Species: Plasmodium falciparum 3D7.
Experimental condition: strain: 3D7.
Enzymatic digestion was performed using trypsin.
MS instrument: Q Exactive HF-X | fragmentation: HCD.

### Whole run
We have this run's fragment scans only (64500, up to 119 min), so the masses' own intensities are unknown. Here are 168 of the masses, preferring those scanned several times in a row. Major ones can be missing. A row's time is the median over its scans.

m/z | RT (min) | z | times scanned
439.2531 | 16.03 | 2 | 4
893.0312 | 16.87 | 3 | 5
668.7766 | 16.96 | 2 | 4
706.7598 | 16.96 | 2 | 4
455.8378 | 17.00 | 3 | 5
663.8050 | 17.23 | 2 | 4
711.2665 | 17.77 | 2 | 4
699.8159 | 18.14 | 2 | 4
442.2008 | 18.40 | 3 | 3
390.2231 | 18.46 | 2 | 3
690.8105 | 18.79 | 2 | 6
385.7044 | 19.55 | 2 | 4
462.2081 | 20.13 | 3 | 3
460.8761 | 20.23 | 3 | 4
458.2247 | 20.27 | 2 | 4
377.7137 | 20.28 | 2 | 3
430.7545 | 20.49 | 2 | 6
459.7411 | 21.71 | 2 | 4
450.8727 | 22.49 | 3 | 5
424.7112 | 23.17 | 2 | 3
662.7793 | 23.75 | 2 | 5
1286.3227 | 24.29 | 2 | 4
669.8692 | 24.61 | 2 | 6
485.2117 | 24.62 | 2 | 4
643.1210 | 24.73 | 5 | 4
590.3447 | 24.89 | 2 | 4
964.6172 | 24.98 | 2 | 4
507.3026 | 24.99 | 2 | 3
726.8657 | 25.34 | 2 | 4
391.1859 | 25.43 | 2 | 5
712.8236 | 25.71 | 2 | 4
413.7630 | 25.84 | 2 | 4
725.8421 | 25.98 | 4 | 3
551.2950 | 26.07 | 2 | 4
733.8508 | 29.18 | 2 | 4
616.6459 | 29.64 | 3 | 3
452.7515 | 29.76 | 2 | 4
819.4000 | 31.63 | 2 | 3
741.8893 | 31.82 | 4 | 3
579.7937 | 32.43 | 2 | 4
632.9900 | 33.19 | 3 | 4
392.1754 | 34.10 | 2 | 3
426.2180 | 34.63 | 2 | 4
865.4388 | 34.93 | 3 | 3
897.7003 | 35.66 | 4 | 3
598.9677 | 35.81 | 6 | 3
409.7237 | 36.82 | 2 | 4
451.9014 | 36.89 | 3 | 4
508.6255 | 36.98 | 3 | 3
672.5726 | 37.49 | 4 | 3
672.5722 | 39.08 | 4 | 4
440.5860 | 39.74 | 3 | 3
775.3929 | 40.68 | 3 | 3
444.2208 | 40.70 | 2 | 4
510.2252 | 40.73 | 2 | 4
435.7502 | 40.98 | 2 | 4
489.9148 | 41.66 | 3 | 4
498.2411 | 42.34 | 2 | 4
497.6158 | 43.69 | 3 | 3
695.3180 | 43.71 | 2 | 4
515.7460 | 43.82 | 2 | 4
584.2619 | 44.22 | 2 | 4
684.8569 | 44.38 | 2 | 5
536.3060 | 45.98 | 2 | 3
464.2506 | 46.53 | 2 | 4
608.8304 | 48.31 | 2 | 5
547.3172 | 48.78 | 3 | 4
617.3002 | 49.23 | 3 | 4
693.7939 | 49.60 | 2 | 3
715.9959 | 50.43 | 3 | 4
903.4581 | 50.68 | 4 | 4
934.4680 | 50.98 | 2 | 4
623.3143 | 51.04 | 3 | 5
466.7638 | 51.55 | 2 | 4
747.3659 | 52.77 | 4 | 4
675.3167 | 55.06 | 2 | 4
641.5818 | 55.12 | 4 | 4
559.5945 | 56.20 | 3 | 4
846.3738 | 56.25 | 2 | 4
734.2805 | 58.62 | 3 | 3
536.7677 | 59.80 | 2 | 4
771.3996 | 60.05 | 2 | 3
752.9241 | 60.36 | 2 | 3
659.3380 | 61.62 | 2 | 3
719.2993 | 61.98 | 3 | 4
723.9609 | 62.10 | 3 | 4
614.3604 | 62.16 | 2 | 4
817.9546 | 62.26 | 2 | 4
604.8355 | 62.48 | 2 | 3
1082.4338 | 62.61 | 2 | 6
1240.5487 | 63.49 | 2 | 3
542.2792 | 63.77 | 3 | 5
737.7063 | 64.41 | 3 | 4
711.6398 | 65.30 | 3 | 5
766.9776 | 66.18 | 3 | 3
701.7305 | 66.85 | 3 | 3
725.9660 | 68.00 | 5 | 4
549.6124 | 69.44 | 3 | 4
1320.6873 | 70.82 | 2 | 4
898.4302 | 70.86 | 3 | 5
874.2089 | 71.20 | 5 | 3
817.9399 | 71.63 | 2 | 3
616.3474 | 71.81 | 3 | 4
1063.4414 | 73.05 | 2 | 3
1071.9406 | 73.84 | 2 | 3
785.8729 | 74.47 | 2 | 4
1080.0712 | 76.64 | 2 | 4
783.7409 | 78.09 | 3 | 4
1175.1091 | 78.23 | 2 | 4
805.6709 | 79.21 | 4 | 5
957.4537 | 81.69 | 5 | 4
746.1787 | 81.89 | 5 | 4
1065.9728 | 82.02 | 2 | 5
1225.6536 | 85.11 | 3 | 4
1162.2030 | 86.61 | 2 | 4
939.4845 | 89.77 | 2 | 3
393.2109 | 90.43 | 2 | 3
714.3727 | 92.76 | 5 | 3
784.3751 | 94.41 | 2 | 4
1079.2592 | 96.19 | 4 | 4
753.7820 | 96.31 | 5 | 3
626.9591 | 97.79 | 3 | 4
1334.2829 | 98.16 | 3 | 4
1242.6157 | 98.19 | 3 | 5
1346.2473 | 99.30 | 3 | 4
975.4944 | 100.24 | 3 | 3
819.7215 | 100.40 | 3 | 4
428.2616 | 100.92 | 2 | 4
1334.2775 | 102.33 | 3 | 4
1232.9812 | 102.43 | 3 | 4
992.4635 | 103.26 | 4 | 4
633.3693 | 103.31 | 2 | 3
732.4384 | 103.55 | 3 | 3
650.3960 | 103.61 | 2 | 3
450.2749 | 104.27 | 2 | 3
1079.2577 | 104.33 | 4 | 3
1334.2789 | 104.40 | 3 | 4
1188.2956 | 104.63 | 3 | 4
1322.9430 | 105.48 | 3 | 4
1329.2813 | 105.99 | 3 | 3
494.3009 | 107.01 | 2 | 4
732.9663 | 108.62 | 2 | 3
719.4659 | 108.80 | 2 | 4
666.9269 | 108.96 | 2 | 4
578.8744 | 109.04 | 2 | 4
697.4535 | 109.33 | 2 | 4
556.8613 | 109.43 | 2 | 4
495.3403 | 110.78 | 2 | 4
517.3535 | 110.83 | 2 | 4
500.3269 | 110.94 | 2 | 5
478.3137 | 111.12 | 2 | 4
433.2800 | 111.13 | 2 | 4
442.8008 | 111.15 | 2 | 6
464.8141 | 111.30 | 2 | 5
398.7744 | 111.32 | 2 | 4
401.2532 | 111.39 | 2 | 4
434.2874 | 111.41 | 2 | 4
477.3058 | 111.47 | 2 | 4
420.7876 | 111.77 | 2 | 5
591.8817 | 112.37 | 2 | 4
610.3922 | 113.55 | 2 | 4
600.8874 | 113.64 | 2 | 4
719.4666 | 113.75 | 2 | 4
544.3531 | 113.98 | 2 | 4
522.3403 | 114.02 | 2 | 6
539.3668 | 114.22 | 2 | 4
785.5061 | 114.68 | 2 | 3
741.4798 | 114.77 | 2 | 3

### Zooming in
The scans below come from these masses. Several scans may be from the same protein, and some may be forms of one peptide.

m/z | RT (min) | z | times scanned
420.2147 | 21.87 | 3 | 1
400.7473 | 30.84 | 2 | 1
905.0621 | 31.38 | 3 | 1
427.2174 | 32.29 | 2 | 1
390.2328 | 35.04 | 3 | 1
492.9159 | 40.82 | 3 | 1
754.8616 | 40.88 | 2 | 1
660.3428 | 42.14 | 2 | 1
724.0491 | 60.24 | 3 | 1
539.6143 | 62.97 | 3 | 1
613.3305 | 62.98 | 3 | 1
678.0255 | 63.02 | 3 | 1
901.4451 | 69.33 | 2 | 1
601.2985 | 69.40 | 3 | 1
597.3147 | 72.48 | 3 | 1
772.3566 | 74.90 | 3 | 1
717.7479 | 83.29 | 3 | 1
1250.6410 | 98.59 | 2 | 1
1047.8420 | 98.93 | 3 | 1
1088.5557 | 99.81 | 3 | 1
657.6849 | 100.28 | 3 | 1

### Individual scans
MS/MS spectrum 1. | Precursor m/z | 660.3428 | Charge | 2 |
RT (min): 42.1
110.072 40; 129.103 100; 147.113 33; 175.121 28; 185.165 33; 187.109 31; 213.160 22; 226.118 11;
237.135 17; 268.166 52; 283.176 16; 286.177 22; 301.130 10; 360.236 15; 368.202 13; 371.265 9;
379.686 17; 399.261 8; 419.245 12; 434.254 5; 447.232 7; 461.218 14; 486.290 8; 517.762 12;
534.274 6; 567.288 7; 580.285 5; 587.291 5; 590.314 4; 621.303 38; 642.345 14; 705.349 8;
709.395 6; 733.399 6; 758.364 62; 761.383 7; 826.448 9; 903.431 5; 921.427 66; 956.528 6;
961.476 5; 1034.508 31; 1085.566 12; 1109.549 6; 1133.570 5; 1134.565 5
Best candidate: VSVIYHSDMIR
Certainty: 99%
Source protein: Serine/threonine-protein phosphatase PGAM5, mitochondrial (PF3D7_0413500, Q8I1V2)
Identified fragments:
imm(H) 110.072
y1 175.121
internal VI-CO 185.165
b2 187.109
internal VI 213.160
b3-H2O 268.166
b3 286.177
internal YH 301.130
a4 371.265
y6(2+) 379.686
b4 399.261
y3 419.245
y7(2+) 461.218
y8(2+) 517.762
y4 534.274
y9(2+) 567.288
y5 621.303
y6 758.364
y7 921.427
y8 1034.508
y9 1133.570
y9 iso1 1134.565

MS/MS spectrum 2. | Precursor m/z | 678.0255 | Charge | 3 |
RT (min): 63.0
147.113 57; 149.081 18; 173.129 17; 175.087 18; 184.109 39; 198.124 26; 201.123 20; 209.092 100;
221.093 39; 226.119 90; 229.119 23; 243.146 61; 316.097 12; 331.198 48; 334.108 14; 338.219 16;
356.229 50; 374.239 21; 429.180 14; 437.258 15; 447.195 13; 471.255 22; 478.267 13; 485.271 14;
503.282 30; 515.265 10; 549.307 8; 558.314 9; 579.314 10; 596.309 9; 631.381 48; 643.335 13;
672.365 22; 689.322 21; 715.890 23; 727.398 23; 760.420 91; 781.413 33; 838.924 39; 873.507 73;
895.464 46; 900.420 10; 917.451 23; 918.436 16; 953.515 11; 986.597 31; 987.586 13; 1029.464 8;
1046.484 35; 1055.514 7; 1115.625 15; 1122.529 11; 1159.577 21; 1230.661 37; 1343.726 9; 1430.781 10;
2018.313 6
Best candidate: NKIDMSLDELIEKENIK
Certainty: 99%
Source protein: RNA-binding protein, putative (PF3D7_0929200, C0H570)
Identified fragments:
y1 147.113
internal SL-CO 173.129
internal SL 201.123
b2-NH3 226.119
internal ID 229.119
b2 243.146
internal DMS-H2O 316.097
internal DMS 334.108
b3-H2O 338.219
b3 356.229
y3 374.239
y7(2+) 437.258
internal IDMS 447.195
b4 471.255
y4-H2O 485.271
y4 503.282
y9-H2O(2+) 549.307
y9(2+) 558.314
y5 631.381
y11(2+) 672.365
b6 689.322
y12(2+) 715.890
y6 760.420
y13(2+) 781.413
y14(2+) 838.924
y7 873.507
y15(2+) 895.464
b8-NH3 900.420
b8 917.451
y8 986.597
b9-NH3 1029.464
b9 1046.484
y9 1115.625
b10 1159.577
y10 1230.661
y11 1343.726
y12 1430.781

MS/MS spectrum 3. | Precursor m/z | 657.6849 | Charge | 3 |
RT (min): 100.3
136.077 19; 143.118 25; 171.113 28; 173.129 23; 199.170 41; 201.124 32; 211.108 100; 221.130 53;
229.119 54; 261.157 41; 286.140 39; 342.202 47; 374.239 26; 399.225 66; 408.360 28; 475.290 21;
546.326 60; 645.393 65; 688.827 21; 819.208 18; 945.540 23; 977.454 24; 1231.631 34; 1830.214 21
Best candidate: (+42.01)-SVLGIDIGNDNSVVATINK
Certainty: 99%
Source protein: Heat shock protein 110 (PF3D7_0708800, Q8IC01)
Identified fragments:
internal LG-CO 143.118
internal LG 171.113
a2 201.124
b2-H2O 211.108
b2 229.119
y2 261.157
internal GID 286.140
b3 342.202
y3 374.239
b4 399.225
y4 475.290
y5 546.326
y6 645.393
y9 945.540
y12 1231.631

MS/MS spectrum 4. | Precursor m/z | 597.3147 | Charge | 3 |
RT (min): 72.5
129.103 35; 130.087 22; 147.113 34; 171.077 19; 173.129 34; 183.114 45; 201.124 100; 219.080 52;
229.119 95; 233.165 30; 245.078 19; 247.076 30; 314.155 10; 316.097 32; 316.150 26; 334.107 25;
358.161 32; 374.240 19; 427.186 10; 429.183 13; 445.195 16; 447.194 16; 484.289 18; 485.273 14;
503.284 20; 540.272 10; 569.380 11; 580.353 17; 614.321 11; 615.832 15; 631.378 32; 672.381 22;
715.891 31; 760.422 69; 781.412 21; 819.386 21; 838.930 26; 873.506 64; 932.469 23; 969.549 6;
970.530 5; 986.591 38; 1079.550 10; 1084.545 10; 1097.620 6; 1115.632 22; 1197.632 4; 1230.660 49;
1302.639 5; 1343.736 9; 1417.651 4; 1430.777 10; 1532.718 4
Compared with scan 2, this peptide measures about 242.13 Da lighter. Shared peaks include that scan's y9, y10, y11, y11(2+), y12, y12(2+), y13(2+) and y14(2+). Moved by the same mass: that scan's b4 to 229.119 (b2 here), b6 to 447.194 (b4 here).
Best candidate: IDMSLDELIEKENIK
Certainty: 99%
Source protein: RNA-binding protein, putative (PF3D7_0929200, C0H570)
Identified fragments:
y1-H2O 129.103
y1-NH3 130.087
y1 147.113
a2 201.124
internal MS 219.080
b2 229.119
internal DE 245.078
internal DM 247.076
internal DMS-H2O 316.097
internal SLD 316.150
internal DMS 334.107
internal LDE 358.161
y3 374.240
b4-H2O 429.183
internal SLDE 445.195
b4 447.194
y4-H2O 485.273
y4 503.284
y10(2+) 615.832
y5 631.378
y11(2+) 672.381
y12(2+) 715.891
y6 760.422
y13(2+) 781.412
y14(2+) 838.930
y7 873.506
y8 986.591
y9-H2O 1097.620
y9 1115.632
y10 1230.660
y11 1343.736
y12 1430.777

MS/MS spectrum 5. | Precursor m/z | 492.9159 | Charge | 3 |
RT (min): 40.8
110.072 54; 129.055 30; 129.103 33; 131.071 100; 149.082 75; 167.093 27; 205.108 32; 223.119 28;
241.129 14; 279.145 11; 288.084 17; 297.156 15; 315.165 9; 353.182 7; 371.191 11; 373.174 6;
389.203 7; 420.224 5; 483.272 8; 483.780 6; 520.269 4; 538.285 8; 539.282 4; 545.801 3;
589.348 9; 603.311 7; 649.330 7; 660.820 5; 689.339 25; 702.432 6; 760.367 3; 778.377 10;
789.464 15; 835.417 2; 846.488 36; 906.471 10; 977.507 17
Best candidate: VGDDIAKETQSWK
Certainty: 99%
Source protein: 60S ribosomal protein L12, putative (PF3D7_0517000, Q8I3T8)
Identified fragments:
a2 129.103
y3 420.224
y9(2+) 545.801
y10(2+) 603.311
y5 649.330
y11(2+) 660.820
y12(2+) 689.339
y6-H2O 760.367
y6 778.377
y7 906.471
y8 977.507

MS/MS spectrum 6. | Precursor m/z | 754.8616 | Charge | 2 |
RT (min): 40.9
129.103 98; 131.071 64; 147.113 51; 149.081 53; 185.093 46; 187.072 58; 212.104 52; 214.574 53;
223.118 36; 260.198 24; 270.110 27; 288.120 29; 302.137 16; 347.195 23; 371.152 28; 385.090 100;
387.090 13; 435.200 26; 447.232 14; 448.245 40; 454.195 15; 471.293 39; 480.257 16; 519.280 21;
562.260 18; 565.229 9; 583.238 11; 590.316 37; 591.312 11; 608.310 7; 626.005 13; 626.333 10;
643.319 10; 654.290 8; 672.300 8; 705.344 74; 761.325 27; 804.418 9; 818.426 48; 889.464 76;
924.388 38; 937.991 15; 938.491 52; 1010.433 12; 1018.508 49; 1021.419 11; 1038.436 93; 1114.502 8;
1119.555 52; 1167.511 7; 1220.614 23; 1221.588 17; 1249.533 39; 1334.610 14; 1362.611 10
Best candidate: RYDYYYNPNIK
Certainty: 99%
Source protein: Serine/threonine-protein phosphatase PGAM5, mitochondrial (PF3D7_0413500, Q8I1V2)
Identified fragments:
y1-H2O 129.103
y1 147.113
y2 260.198
b3 435.200
y4 471.293
b5 761.325
b6 924.388
a7 1010.433
b7-NH3 1021.419
b7 1038.436
b9 1249.533
y10-H2O 1334.610
b10 1362.611

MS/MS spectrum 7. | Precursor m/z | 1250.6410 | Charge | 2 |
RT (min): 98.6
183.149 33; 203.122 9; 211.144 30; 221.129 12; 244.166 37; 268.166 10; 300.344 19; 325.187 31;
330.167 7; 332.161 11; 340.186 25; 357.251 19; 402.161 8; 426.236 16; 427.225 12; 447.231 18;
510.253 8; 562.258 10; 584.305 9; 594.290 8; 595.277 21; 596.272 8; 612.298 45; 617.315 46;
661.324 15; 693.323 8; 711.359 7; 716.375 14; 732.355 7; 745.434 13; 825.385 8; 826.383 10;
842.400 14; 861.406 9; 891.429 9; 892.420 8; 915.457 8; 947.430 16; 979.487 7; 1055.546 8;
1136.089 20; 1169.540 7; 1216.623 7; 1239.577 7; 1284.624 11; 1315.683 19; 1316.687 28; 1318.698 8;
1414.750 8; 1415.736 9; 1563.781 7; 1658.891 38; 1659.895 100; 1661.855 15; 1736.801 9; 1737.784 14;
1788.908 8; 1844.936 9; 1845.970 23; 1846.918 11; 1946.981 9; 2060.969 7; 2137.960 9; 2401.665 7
Best candidate: VMPLNTGEPFVVQDIDAMSVLPK
Certainty: 90%
Source protein: IMP1-like protein, putative (PF3D7_0730400, Q8IBF5)
Identified fragments:
a2 203.122
y2 244.166
y3 357.251
y7 745.434
b8-NH3 825.385
b8 842.400
y11 1216.623
y12 1315.683
y12 iso1 1316.687
y13 1414.750
y15 1658.891
y17 1844.936

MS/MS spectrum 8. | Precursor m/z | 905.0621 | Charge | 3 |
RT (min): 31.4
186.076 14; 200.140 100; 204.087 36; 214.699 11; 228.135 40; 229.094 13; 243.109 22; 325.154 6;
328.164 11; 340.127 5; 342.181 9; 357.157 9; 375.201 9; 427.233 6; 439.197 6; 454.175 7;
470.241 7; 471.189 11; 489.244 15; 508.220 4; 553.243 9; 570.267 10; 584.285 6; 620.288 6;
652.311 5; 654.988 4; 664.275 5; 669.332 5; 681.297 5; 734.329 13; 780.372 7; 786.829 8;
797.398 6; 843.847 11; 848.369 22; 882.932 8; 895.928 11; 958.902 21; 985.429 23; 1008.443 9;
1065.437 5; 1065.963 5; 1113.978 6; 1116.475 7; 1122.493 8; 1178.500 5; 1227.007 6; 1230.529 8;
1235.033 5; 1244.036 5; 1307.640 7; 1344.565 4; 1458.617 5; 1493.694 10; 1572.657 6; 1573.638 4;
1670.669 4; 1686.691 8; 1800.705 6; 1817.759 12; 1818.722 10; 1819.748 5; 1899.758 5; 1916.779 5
Best candidate: NINQNNVVMNNNNNMHNNMNNNK
Certainty: 99%
Source protein: RNA-binding protein, putative (PF3D7_0929200, C0H570)
Identified fragments:
a2 200.140
b2 228.135
internal NN 229.094
internal NQ 243.109
b3-NH3 325.154
internal NNV 328.164
b3 342.181
internal NQN 357.157
y3 375.201
internal NNVV 427.233
b4 470.241
y4 489.244
b5 584.285
y5 620.288
y11-NH3(2+) 664.275
b6-NH3 681.297
y6 734.329
b7-NH3 780.372
y13(2+) 786.829
b7 797.398
y14(2+) 843.847
y7 848.369
y16(2+) 958.902
y8 985.429
y17(2+) 1008.443
y19-NH3(2+) 1113.978
y9 1116.475
y19(2+) 1122.493
b21(2+) 1227.007
y10 1230.529
y21-NH3(2+) 1235.033
y11 1344.565
y12 1458.617
y13 1572.657
y14 1686.691
y15-NH3 1800.705
y15 1817.759
y16-NH3 1899.758
y16 1916.779

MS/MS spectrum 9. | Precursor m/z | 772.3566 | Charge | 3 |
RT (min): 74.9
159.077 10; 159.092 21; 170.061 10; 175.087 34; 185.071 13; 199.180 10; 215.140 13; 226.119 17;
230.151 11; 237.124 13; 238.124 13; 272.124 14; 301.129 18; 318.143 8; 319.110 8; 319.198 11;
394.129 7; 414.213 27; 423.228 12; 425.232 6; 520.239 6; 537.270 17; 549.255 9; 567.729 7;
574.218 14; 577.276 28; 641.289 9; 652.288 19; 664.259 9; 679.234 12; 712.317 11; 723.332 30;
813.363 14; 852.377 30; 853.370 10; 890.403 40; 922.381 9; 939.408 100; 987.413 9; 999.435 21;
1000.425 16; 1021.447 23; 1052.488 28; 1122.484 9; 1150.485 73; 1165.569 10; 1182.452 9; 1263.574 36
Best candidate: YHIYPTDMELISEADNFEK
Certainty: 99%
Source protein: Protein transport protein SEC31 (PF3D7_0214100, O96221)
Identified fragments:
b2 301.129
y5-NH3(2+) 318.143
b3 414.213
y3 423.228
y4-NH3 520.239
y4 537.270
internal PTDME 574.218
b4 577.276
y5 652.288
y6 723.332
y7 852.377
b7 890.403
y8-NH3 922.381
y8 939.408
b8 1021.447
y9 1052.488
a9 1122.484
b9 1150.485
y10 1165.569
b10 1263.574

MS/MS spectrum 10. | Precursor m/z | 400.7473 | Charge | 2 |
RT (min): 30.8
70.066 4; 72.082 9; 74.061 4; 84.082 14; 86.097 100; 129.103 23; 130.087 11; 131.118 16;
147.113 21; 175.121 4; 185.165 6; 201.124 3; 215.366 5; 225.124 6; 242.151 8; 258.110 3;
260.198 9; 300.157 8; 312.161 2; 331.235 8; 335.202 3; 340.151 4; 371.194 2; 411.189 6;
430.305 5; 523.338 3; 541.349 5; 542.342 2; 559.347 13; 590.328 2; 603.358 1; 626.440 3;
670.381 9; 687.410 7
Best candidate: LQEVAIK
Certainty: 99%
Source protein: Heat shock protein 110 (PF3D7_0708800, Q8IC01)
Identified fragments:
imm(V) 72.082
imm(K-NH3) 84.082
imm(L/I) 86.097
y1-H2O 129.103
y1-NH3 130.087
y1 147.113
b2-NH3 225.124
b2 242.151
internal QE 258.110
y2 260.198
internal EVA 300.157
y3 331.235
y6-H2O(2+) 335.202
b3 371.194
y4 430.305
y5 559.347
y6-NH3 670.381
y6 687.410

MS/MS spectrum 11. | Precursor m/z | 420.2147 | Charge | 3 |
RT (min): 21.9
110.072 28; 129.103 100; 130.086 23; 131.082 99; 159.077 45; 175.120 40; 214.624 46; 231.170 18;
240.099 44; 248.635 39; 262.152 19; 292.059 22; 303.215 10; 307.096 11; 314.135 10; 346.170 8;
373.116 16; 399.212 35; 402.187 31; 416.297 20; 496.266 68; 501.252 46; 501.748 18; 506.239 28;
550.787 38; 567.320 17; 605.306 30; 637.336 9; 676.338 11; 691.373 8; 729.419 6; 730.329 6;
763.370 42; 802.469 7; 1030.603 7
Best candidate: SAVSFRDPHSR
Certainty: 98%
Source protein: Protein transport protein SEC31 (PF3D7_0214100, O96221)
Identified fragments:
imm(H) 110.072
a2 131.082
b2 159.077
y1 175.120
y4(2+) 248.635
y2 262.152
y3 399.212
y4 496.266
y8(2+) 501.252
internal SFRD 506.239
y9(2+) 550.787
b7 763.370

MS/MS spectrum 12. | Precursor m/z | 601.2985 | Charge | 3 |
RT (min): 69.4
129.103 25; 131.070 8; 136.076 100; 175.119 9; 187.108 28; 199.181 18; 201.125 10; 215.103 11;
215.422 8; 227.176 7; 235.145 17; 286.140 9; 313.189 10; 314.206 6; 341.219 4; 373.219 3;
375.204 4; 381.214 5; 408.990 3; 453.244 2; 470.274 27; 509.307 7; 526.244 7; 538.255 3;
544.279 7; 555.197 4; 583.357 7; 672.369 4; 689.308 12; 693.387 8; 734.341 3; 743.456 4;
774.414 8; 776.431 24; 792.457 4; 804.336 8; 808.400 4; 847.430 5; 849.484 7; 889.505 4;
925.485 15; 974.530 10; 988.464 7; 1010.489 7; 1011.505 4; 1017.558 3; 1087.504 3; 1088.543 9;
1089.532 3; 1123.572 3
Best candidate: IISDNTAVALDYGMYR
Certainty: 99%
Source protein: Heat shock protein 110 (PF3D7_0708800, Q8IC01)
Identified fragments:
imm(Y) 136.076
y1 175.119
a2 199.181
b2 227.176
b3 314.206
y4 526.244
y5 689.308
y6 804.336
y8 988.464

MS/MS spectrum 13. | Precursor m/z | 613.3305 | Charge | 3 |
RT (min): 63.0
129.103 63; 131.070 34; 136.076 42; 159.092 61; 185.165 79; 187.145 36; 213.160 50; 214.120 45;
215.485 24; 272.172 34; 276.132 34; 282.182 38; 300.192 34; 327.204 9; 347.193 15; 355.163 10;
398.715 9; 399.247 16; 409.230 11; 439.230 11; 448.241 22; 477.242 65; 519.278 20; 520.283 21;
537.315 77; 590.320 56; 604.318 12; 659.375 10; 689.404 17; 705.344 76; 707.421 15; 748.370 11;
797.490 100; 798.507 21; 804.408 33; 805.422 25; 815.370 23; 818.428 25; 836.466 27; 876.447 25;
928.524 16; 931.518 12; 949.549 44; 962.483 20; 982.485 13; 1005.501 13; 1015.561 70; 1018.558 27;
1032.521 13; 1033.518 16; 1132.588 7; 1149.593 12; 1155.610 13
Best candidate: VNIQDIHSIEVLGGSTR
Certainty: 99%
Source protein: Heat shock protein 110 (PF3D7_0708800, Q8IC01)
Identified fragments:
b2 214.120
b3 327.204
y5 477.242
y6 590.320
y7 689.404
y15-NH3(2+) 804.408
y8 818.428
y9 931.518
y10 1018.558
b10 1149.593
y11 1155.610
Likely co-fragmented peptide: TLKGETTTEAVDAATAEK (3+, m/z 612.65): y3 347.193, y4 448.241, y5 519.278, y7 705.344, b10 1032.521

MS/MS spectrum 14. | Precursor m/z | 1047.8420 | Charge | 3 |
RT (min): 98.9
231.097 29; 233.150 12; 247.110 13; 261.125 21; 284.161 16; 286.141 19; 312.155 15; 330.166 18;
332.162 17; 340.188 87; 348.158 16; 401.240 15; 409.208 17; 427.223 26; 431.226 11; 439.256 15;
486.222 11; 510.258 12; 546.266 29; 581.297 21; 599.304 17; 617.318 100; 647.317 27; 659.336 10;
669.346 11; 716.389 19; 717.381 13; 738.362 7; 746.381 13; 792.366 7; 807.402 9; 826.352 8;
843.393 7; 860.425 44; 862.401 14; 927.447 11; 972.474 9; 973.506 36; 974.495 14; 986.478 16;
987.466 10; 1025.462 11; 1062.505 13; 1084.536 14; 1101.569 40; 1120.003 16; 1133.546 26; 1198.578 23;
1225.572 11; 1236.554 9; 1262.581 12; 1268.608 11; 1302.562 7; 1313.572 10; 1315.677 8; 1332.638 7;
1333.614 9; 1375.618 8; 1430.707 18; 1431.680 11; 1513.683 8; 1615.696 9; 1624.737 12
Best candidate: WSPYIPDLFASSTNMDTIQINSINNGNK as its M+1 isotope
Certainty: 90%
Source protein: Protein transport protein SEC31 (PF3D7_0214100, O96221)
Identified fragments:
internal DTI-H2O 312.155
internal DTI 330.166
internal SPY 348.158
internal IPDL 439.256
y5 546.266
y11-NH3(2+) 599.304
b5 647.317
y6 659.336
y7 746.381
y8-NH3 843.393
y8 860.425
b8 972.474
y9 973.506
y10-NH3 1084.536
y10 1101.569
y12 1315.677
y13 1430.707

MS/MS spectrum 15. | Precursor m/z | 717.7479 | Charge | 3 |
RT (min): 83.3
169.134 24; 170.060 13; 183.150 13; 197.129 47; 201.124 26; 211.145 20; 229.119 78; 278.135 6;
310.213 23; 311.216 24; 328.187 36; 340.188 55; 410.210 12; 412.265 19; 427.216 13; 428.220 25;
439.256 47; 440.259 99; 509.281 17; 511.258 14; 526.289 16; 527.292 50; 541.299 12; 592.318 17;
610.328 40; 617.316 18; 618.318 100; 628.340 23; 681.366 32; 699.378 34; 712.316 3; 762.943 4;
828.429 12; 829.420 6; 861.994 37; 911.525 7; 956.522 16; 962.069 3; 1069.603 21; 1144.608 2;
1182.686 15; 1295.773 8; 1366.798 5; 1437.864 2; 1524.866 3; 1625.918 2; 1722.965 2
Best candidate: VEVVPTSAALILKELNEAPR as its M+2 isotope
Certainty: 99%
Source protein: 60S ribosomal protein L12, putative (PF3D7_0517000, Q8I3T8)
Identified fragments:
a2 201.124
b2 229.119
b3 328.187
y9-H2O(2+) 526.289
internal PTSAAL 541.299
y6-H2O 681.366
y6 699.378
y14(2+) 762.943
y7 828.429
y16(2+) 861.994
y17(2+) 911.525
y8 956.522
y9 1069.603
y10 1182.686
y11 1295.773
y12 1366.798
y13 1437.864
y14 1524.866
y15 1625.918
y16 1722.965

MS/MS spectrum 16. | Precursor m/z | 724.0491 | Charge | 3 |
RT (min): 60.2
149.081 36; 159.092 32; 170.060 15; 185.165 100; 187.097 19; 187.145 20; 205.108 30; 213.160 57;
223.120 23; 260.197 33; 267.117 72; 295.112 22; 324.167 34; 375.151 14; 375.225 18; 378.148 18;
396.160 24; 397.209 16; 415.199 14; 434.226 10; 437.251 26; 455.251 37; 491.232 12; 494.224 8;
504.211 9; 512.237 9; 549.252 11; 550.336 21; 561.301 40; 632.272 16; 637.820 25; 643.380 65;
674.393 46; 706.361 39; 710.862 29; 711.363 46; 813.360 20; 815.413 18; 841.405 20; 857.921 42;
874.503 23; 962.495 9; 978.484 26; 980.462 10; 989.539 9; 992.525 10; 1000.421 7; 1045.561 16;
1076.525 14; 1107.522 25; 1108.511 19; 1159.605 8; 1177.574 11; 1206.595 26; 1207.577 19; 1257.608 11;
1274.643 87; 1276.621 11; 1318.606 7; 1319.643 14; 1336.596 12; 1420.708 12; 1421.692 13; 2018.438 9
Best candidate: VSHILATSSNNGNTVIWDLK as its M+1 isotope
Certainty: 98%
Source protein: Protein transport protein SEC31 (PF3D7_0214100, O96221)
Identified fragments:
imm(W) 159.092
y2 260.197
b3 324.167
y3 375.225
internal IWD 415.199
b4 437.251
b5 550.336
y4 561.301
y5 674.393
y7 874.503
b10-H2O 992.525
y9 1045.561
y10 1159.605

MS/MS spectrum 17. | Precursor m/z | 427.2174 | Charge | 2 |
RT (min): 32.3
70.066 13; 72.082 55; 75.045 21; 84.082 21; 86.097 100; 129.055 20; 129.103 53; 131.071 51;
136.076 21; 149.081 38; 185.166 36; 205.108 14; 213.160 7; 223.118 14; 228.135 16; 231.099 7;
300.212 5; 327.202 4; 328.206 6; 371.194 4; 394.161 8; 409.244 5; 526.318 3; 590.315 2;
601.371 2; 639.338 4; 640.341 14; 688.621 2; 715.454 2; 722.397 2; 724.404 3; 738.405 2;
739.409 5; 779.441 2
Best candidate: no reliable match

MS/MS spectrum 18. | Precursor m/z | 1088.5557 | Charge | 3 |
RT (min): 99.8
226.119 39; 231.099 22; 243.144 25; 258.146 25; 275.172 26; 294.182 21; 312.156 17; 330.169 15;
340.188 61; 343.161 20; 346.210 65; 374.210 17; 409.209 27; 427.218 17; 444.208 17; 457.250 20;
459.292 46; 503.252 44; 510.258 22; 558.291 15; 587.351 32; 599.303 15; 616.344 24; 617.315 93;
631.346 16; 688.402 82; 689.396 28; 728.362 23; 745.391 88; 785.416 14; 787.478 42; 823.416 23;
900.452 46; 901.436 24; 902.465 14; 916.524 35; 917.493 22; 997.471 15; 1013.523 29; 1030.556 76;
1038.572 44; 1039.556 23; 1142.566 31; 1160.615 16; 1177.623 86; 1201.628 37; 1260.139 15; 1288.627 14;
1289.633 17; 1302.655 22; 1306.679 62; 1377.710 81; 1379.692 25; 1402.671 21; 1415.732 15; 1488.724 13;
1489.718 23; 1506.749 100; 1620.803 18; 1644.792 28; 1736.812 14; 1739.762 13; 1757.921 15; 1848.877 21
Best candidate: NKPLYEPPVYTLNDIEAEFNEVTQLAQK
Certainty: 99%
Source protein: Heat shock protein 110 (PF3D7_0708800, Q8IC01)
Identified fragments:
b2-NH3 226.119
b2 243.144
y2-NH3 258.146
y2 275.172
y5(2+) 294.182
internal EVT-H2O 312.156
internal EVT 330.169
internal LND 343.161
y3 346.210
internal PLY 374.210
internal TLND 444.208
y4 459.292
internal PLYE 503.252
internal PPVYT 558.291
y5 587.351
b5 616.344
y6 688.402
b6-NH3 728.362
b6 745.391
y7 787.478
y8 916.524
y9-NH3 1013.523
y9 1030.556
b9 1038.572
y10-NH3 1160.615
y10 1177.623
b10 1201.628
y22(2+) 1260.139
b22(2+) 1288.627
y11-NH3 1289.633
b11 1302.655
y11 1306.679
y12 1377.710
b12 1415.732
y13-H2O 1488.724
y13-NH3 1489.718
y13 1506.749
b15 1757.921
y16 1848.877

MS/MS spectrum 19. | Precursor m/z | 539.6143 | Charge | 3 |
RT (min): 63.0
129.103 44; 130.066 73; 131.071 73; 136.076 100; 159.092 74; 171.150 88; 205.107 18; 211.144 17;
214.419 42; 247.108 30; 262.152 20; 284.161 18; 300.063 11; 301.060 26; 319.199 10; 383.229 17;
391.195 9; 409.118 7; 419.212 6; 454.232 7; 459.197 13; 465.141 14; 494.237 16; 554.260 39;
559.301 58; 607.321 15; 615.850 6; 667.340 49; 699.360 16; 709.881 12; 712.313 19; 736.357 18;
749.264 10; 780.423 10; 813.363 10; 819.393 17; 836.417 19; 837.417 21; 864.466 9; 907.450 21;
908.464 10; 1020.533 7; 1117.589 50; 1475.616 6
Best candidate: HLNELETIIYESR
Certainty: 99%
Source protein: Heat shock protein 110 (PF3D7_0708800, Q8IC01)
Identified fragments:
imm(Y) 136.076
y2 262.152
y3 391.195
b7(2+) 419.212
b4 494.237
y4 554.260
b5 607.321
y5 667.340
b6 736.357
y6 780.423
b7-H2O 819.393
b7 837.417

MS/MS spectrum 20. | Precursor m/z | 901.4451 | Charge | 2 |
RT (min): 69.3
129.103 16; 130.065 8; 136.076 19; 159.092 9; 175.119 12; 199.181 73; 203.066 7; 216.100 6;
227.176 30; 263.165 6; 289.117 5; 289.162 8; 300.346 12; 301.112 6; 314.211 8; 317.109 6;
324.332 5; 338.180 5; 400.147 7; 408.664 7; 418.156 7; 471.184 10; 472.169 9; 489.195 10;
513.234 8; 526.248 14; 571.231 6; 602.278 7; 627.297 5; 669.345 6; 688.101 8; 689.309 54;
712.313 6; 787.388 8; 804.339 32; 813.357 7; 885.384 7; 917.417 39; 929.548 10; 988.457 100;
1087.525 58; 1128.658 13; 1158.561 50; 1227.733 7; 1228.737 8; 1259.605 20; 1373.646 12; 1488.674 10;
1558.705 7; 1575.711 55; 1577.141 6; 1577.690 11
Same neutral mass as scan 12, in a different charge state and at about the same time. Shared peaks include scan 12's b2, b3, y1, y4, y5, y6 and y8.
Best candidate: IISDNTAVALDYGMYR
Certainty: 99%
Source protein: Heat shock protein 110 (PF3D7_0708800, Q8IC01)
Identified fragments:
imm(Y) 136.076
y1 175.119
a2 199.181
internal SD 203.066
internal NT 216.100
b2 227.176
b3 314.211
internal SDN 317.109
y2 338.180
internal SDNT 418.156
y4 526.248
b6-NH3 627.297
y5 689.309
y6 804.339
y7 917.417
y8 988.457
y9 1087.525
y10 1158.561
y11 1259.605
y12 1373.646
y13 1488.674
y14-NH3 1558.705
y14 1575.711

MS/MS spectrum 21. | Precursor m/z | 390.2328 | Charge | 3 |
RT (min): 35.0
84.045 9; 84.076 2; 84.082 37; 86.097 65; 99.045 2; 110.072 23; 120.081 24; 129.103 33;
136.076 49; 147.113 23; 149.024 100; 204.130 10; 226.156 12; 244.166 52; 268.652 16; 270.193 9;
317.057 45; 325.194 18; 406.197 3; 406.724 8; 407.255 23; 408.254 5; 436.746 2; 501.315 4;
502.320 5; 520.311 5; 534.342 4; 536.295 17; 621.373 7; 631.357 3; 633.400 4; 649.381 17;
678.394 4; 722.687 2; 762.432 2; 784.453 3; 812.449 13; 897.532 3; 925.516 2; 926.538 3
Best candidate: Q(+0.98)RIHLIYPK
Certainty: 65%
Next best: other, 35%
Source protein: VAC14 domain-containing protein, putative (PF3D7_1225700, Q8I5G0), if the peptide is right
Identified fragments:
imm(K-NH3) 84.082
imm(L/I) 86.097
imm(H) 110.072
y1-H2O 129.103
imm(Y) 136.076
y1 147.113
y2-H2O 226.156
y2 244.166
b4(2+) 268.652
internal RI 270.193
b5(2+) 325.194
internal RIH 407.255
y4 520.311
b4 536.295
y5 633.400
b5 649.381

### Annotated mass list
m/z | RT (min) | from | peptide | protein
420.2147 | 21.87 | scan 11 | SAVSFRDPHSR | Protein transport protein SEC31 (O96221)
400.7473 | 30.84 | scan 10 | LQEVAIK | Heat shock protein 110 (Q8IC01)
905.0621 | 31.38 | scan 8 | NINQNNVVMNNNNNMHNNMNNNK | RNA-binding protein, putative (C0H570)
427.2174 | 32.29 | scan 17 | unassigned | -
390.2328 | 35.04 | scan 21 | Q(+0.98)RIHLIYPK (uncertain) | VAC14 domain-containing protein, putative (Q8I5G0), if the peptide is right
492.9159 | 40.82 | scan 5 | VGDDIAKETQSWK | 60S ribosomal protein L12, putative (Q8I3T8)
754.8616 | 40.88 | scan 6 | RYDYYYNPNIK | Serine/threonine-protein phosphatase PGAM5, mitochondrial (Q8I1V2)
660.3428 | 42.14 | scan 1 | VSVIYHSDMIR | Serine/threonine-protein phosphatase PGAM5, mitochondrial (Q8I1V2)
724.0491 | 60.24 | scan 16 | VSHILATSSNNGNTVIWDLK as its M+1 isotope | Protein transport protein SEC31 (O96221)
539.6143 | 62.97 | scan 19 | HLNELETIIYESR | Heat shock protein 110 (Q8IC01)
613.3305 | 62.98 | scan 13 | VNIQDIHSIEVLGGSTR | Heat shock protein 110 (Q8IC01)
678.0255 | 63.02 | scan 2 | NKIDMSLDELIEKENIK | RNA-binding protein, putative (C0H570)
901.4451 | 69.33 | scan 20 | IISDNTAVALDYGMYR | Heat shock protein 110 (Q8IC01)
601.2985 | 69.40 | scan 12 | IISDNTAVALDYGMYR | Heat shock protein 110 (Q8IC01)
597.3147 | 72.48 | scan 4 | IDMSLDELIEKENIK | RNA-binding protein, putative (C0H570)
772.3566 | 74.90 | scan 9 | YHIYPTDMELISEADNFEK | Protein transport protein SEC31 (O96221)
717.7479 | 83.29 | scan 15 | VEVVPTSAALILKELNEAPR as its M+2 isotope | 60S ribosomal protein L12, putative (Q8I3T8)
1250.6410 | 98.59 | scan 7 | VMPLNTGEPFVVQDIDAMSVLPK | IMP1-like protein, putative (Q8IBF5)
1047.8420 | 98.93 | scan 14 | WSPYIPDLFASSTNMDTIQINSINNGNK as its M+1 isotope | Protein transport protein SEC31 (O96221)
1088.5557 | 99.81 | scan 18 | NKPLYEPPVYTLNDIEAEFNEVTQLAQK | Heat shock protein 110 (Q8IC01)
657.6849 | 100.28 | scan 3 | (+42.01)-SVLGIDIGNDNSVVATINK | Heat shock protein 110 (Q8IC01)

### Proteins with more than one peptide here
- Scans 1 and 6: 2 peptides of Serine/threonine-protein phosphatase PGAM5, mitochondrial (PF3D7_0413500, Q8I1V2). These scans cover residues 74-84 and 150-160 of its 295 residues.
- Scans 2, 4 and 8: 3 peptides of RNA-binding protein, putative (PF3D7_0929200, C0H570). These scans cover residues 5-21 and 126-148 of its 289 residues.
- Scans 3, 10, 12, 13, 18, 19 and 20: 6 peptides of Heat shock protein 110 (PF3D7_0708800, Q8IC01). These scans cover residues 2-20, 170-185, 296-302, 360-376, 649-661 and 775-802 of its 873 residues.
- Scans 5 and 15: 2 peptides of 60S ribosomal protein L12, putative (PF3D7_0517000, Q8I3T8). These scans cover residues 42-54 and 71-90 of its 165 residues.
- Scans 9, 11, 14 and 16: 4 peptides of Protein transport protein SEC31 (PF3D7_0214100, O96221). These scans cover residues 222-241, 245-255, 353-380 and 460-478 of its 1471 residues.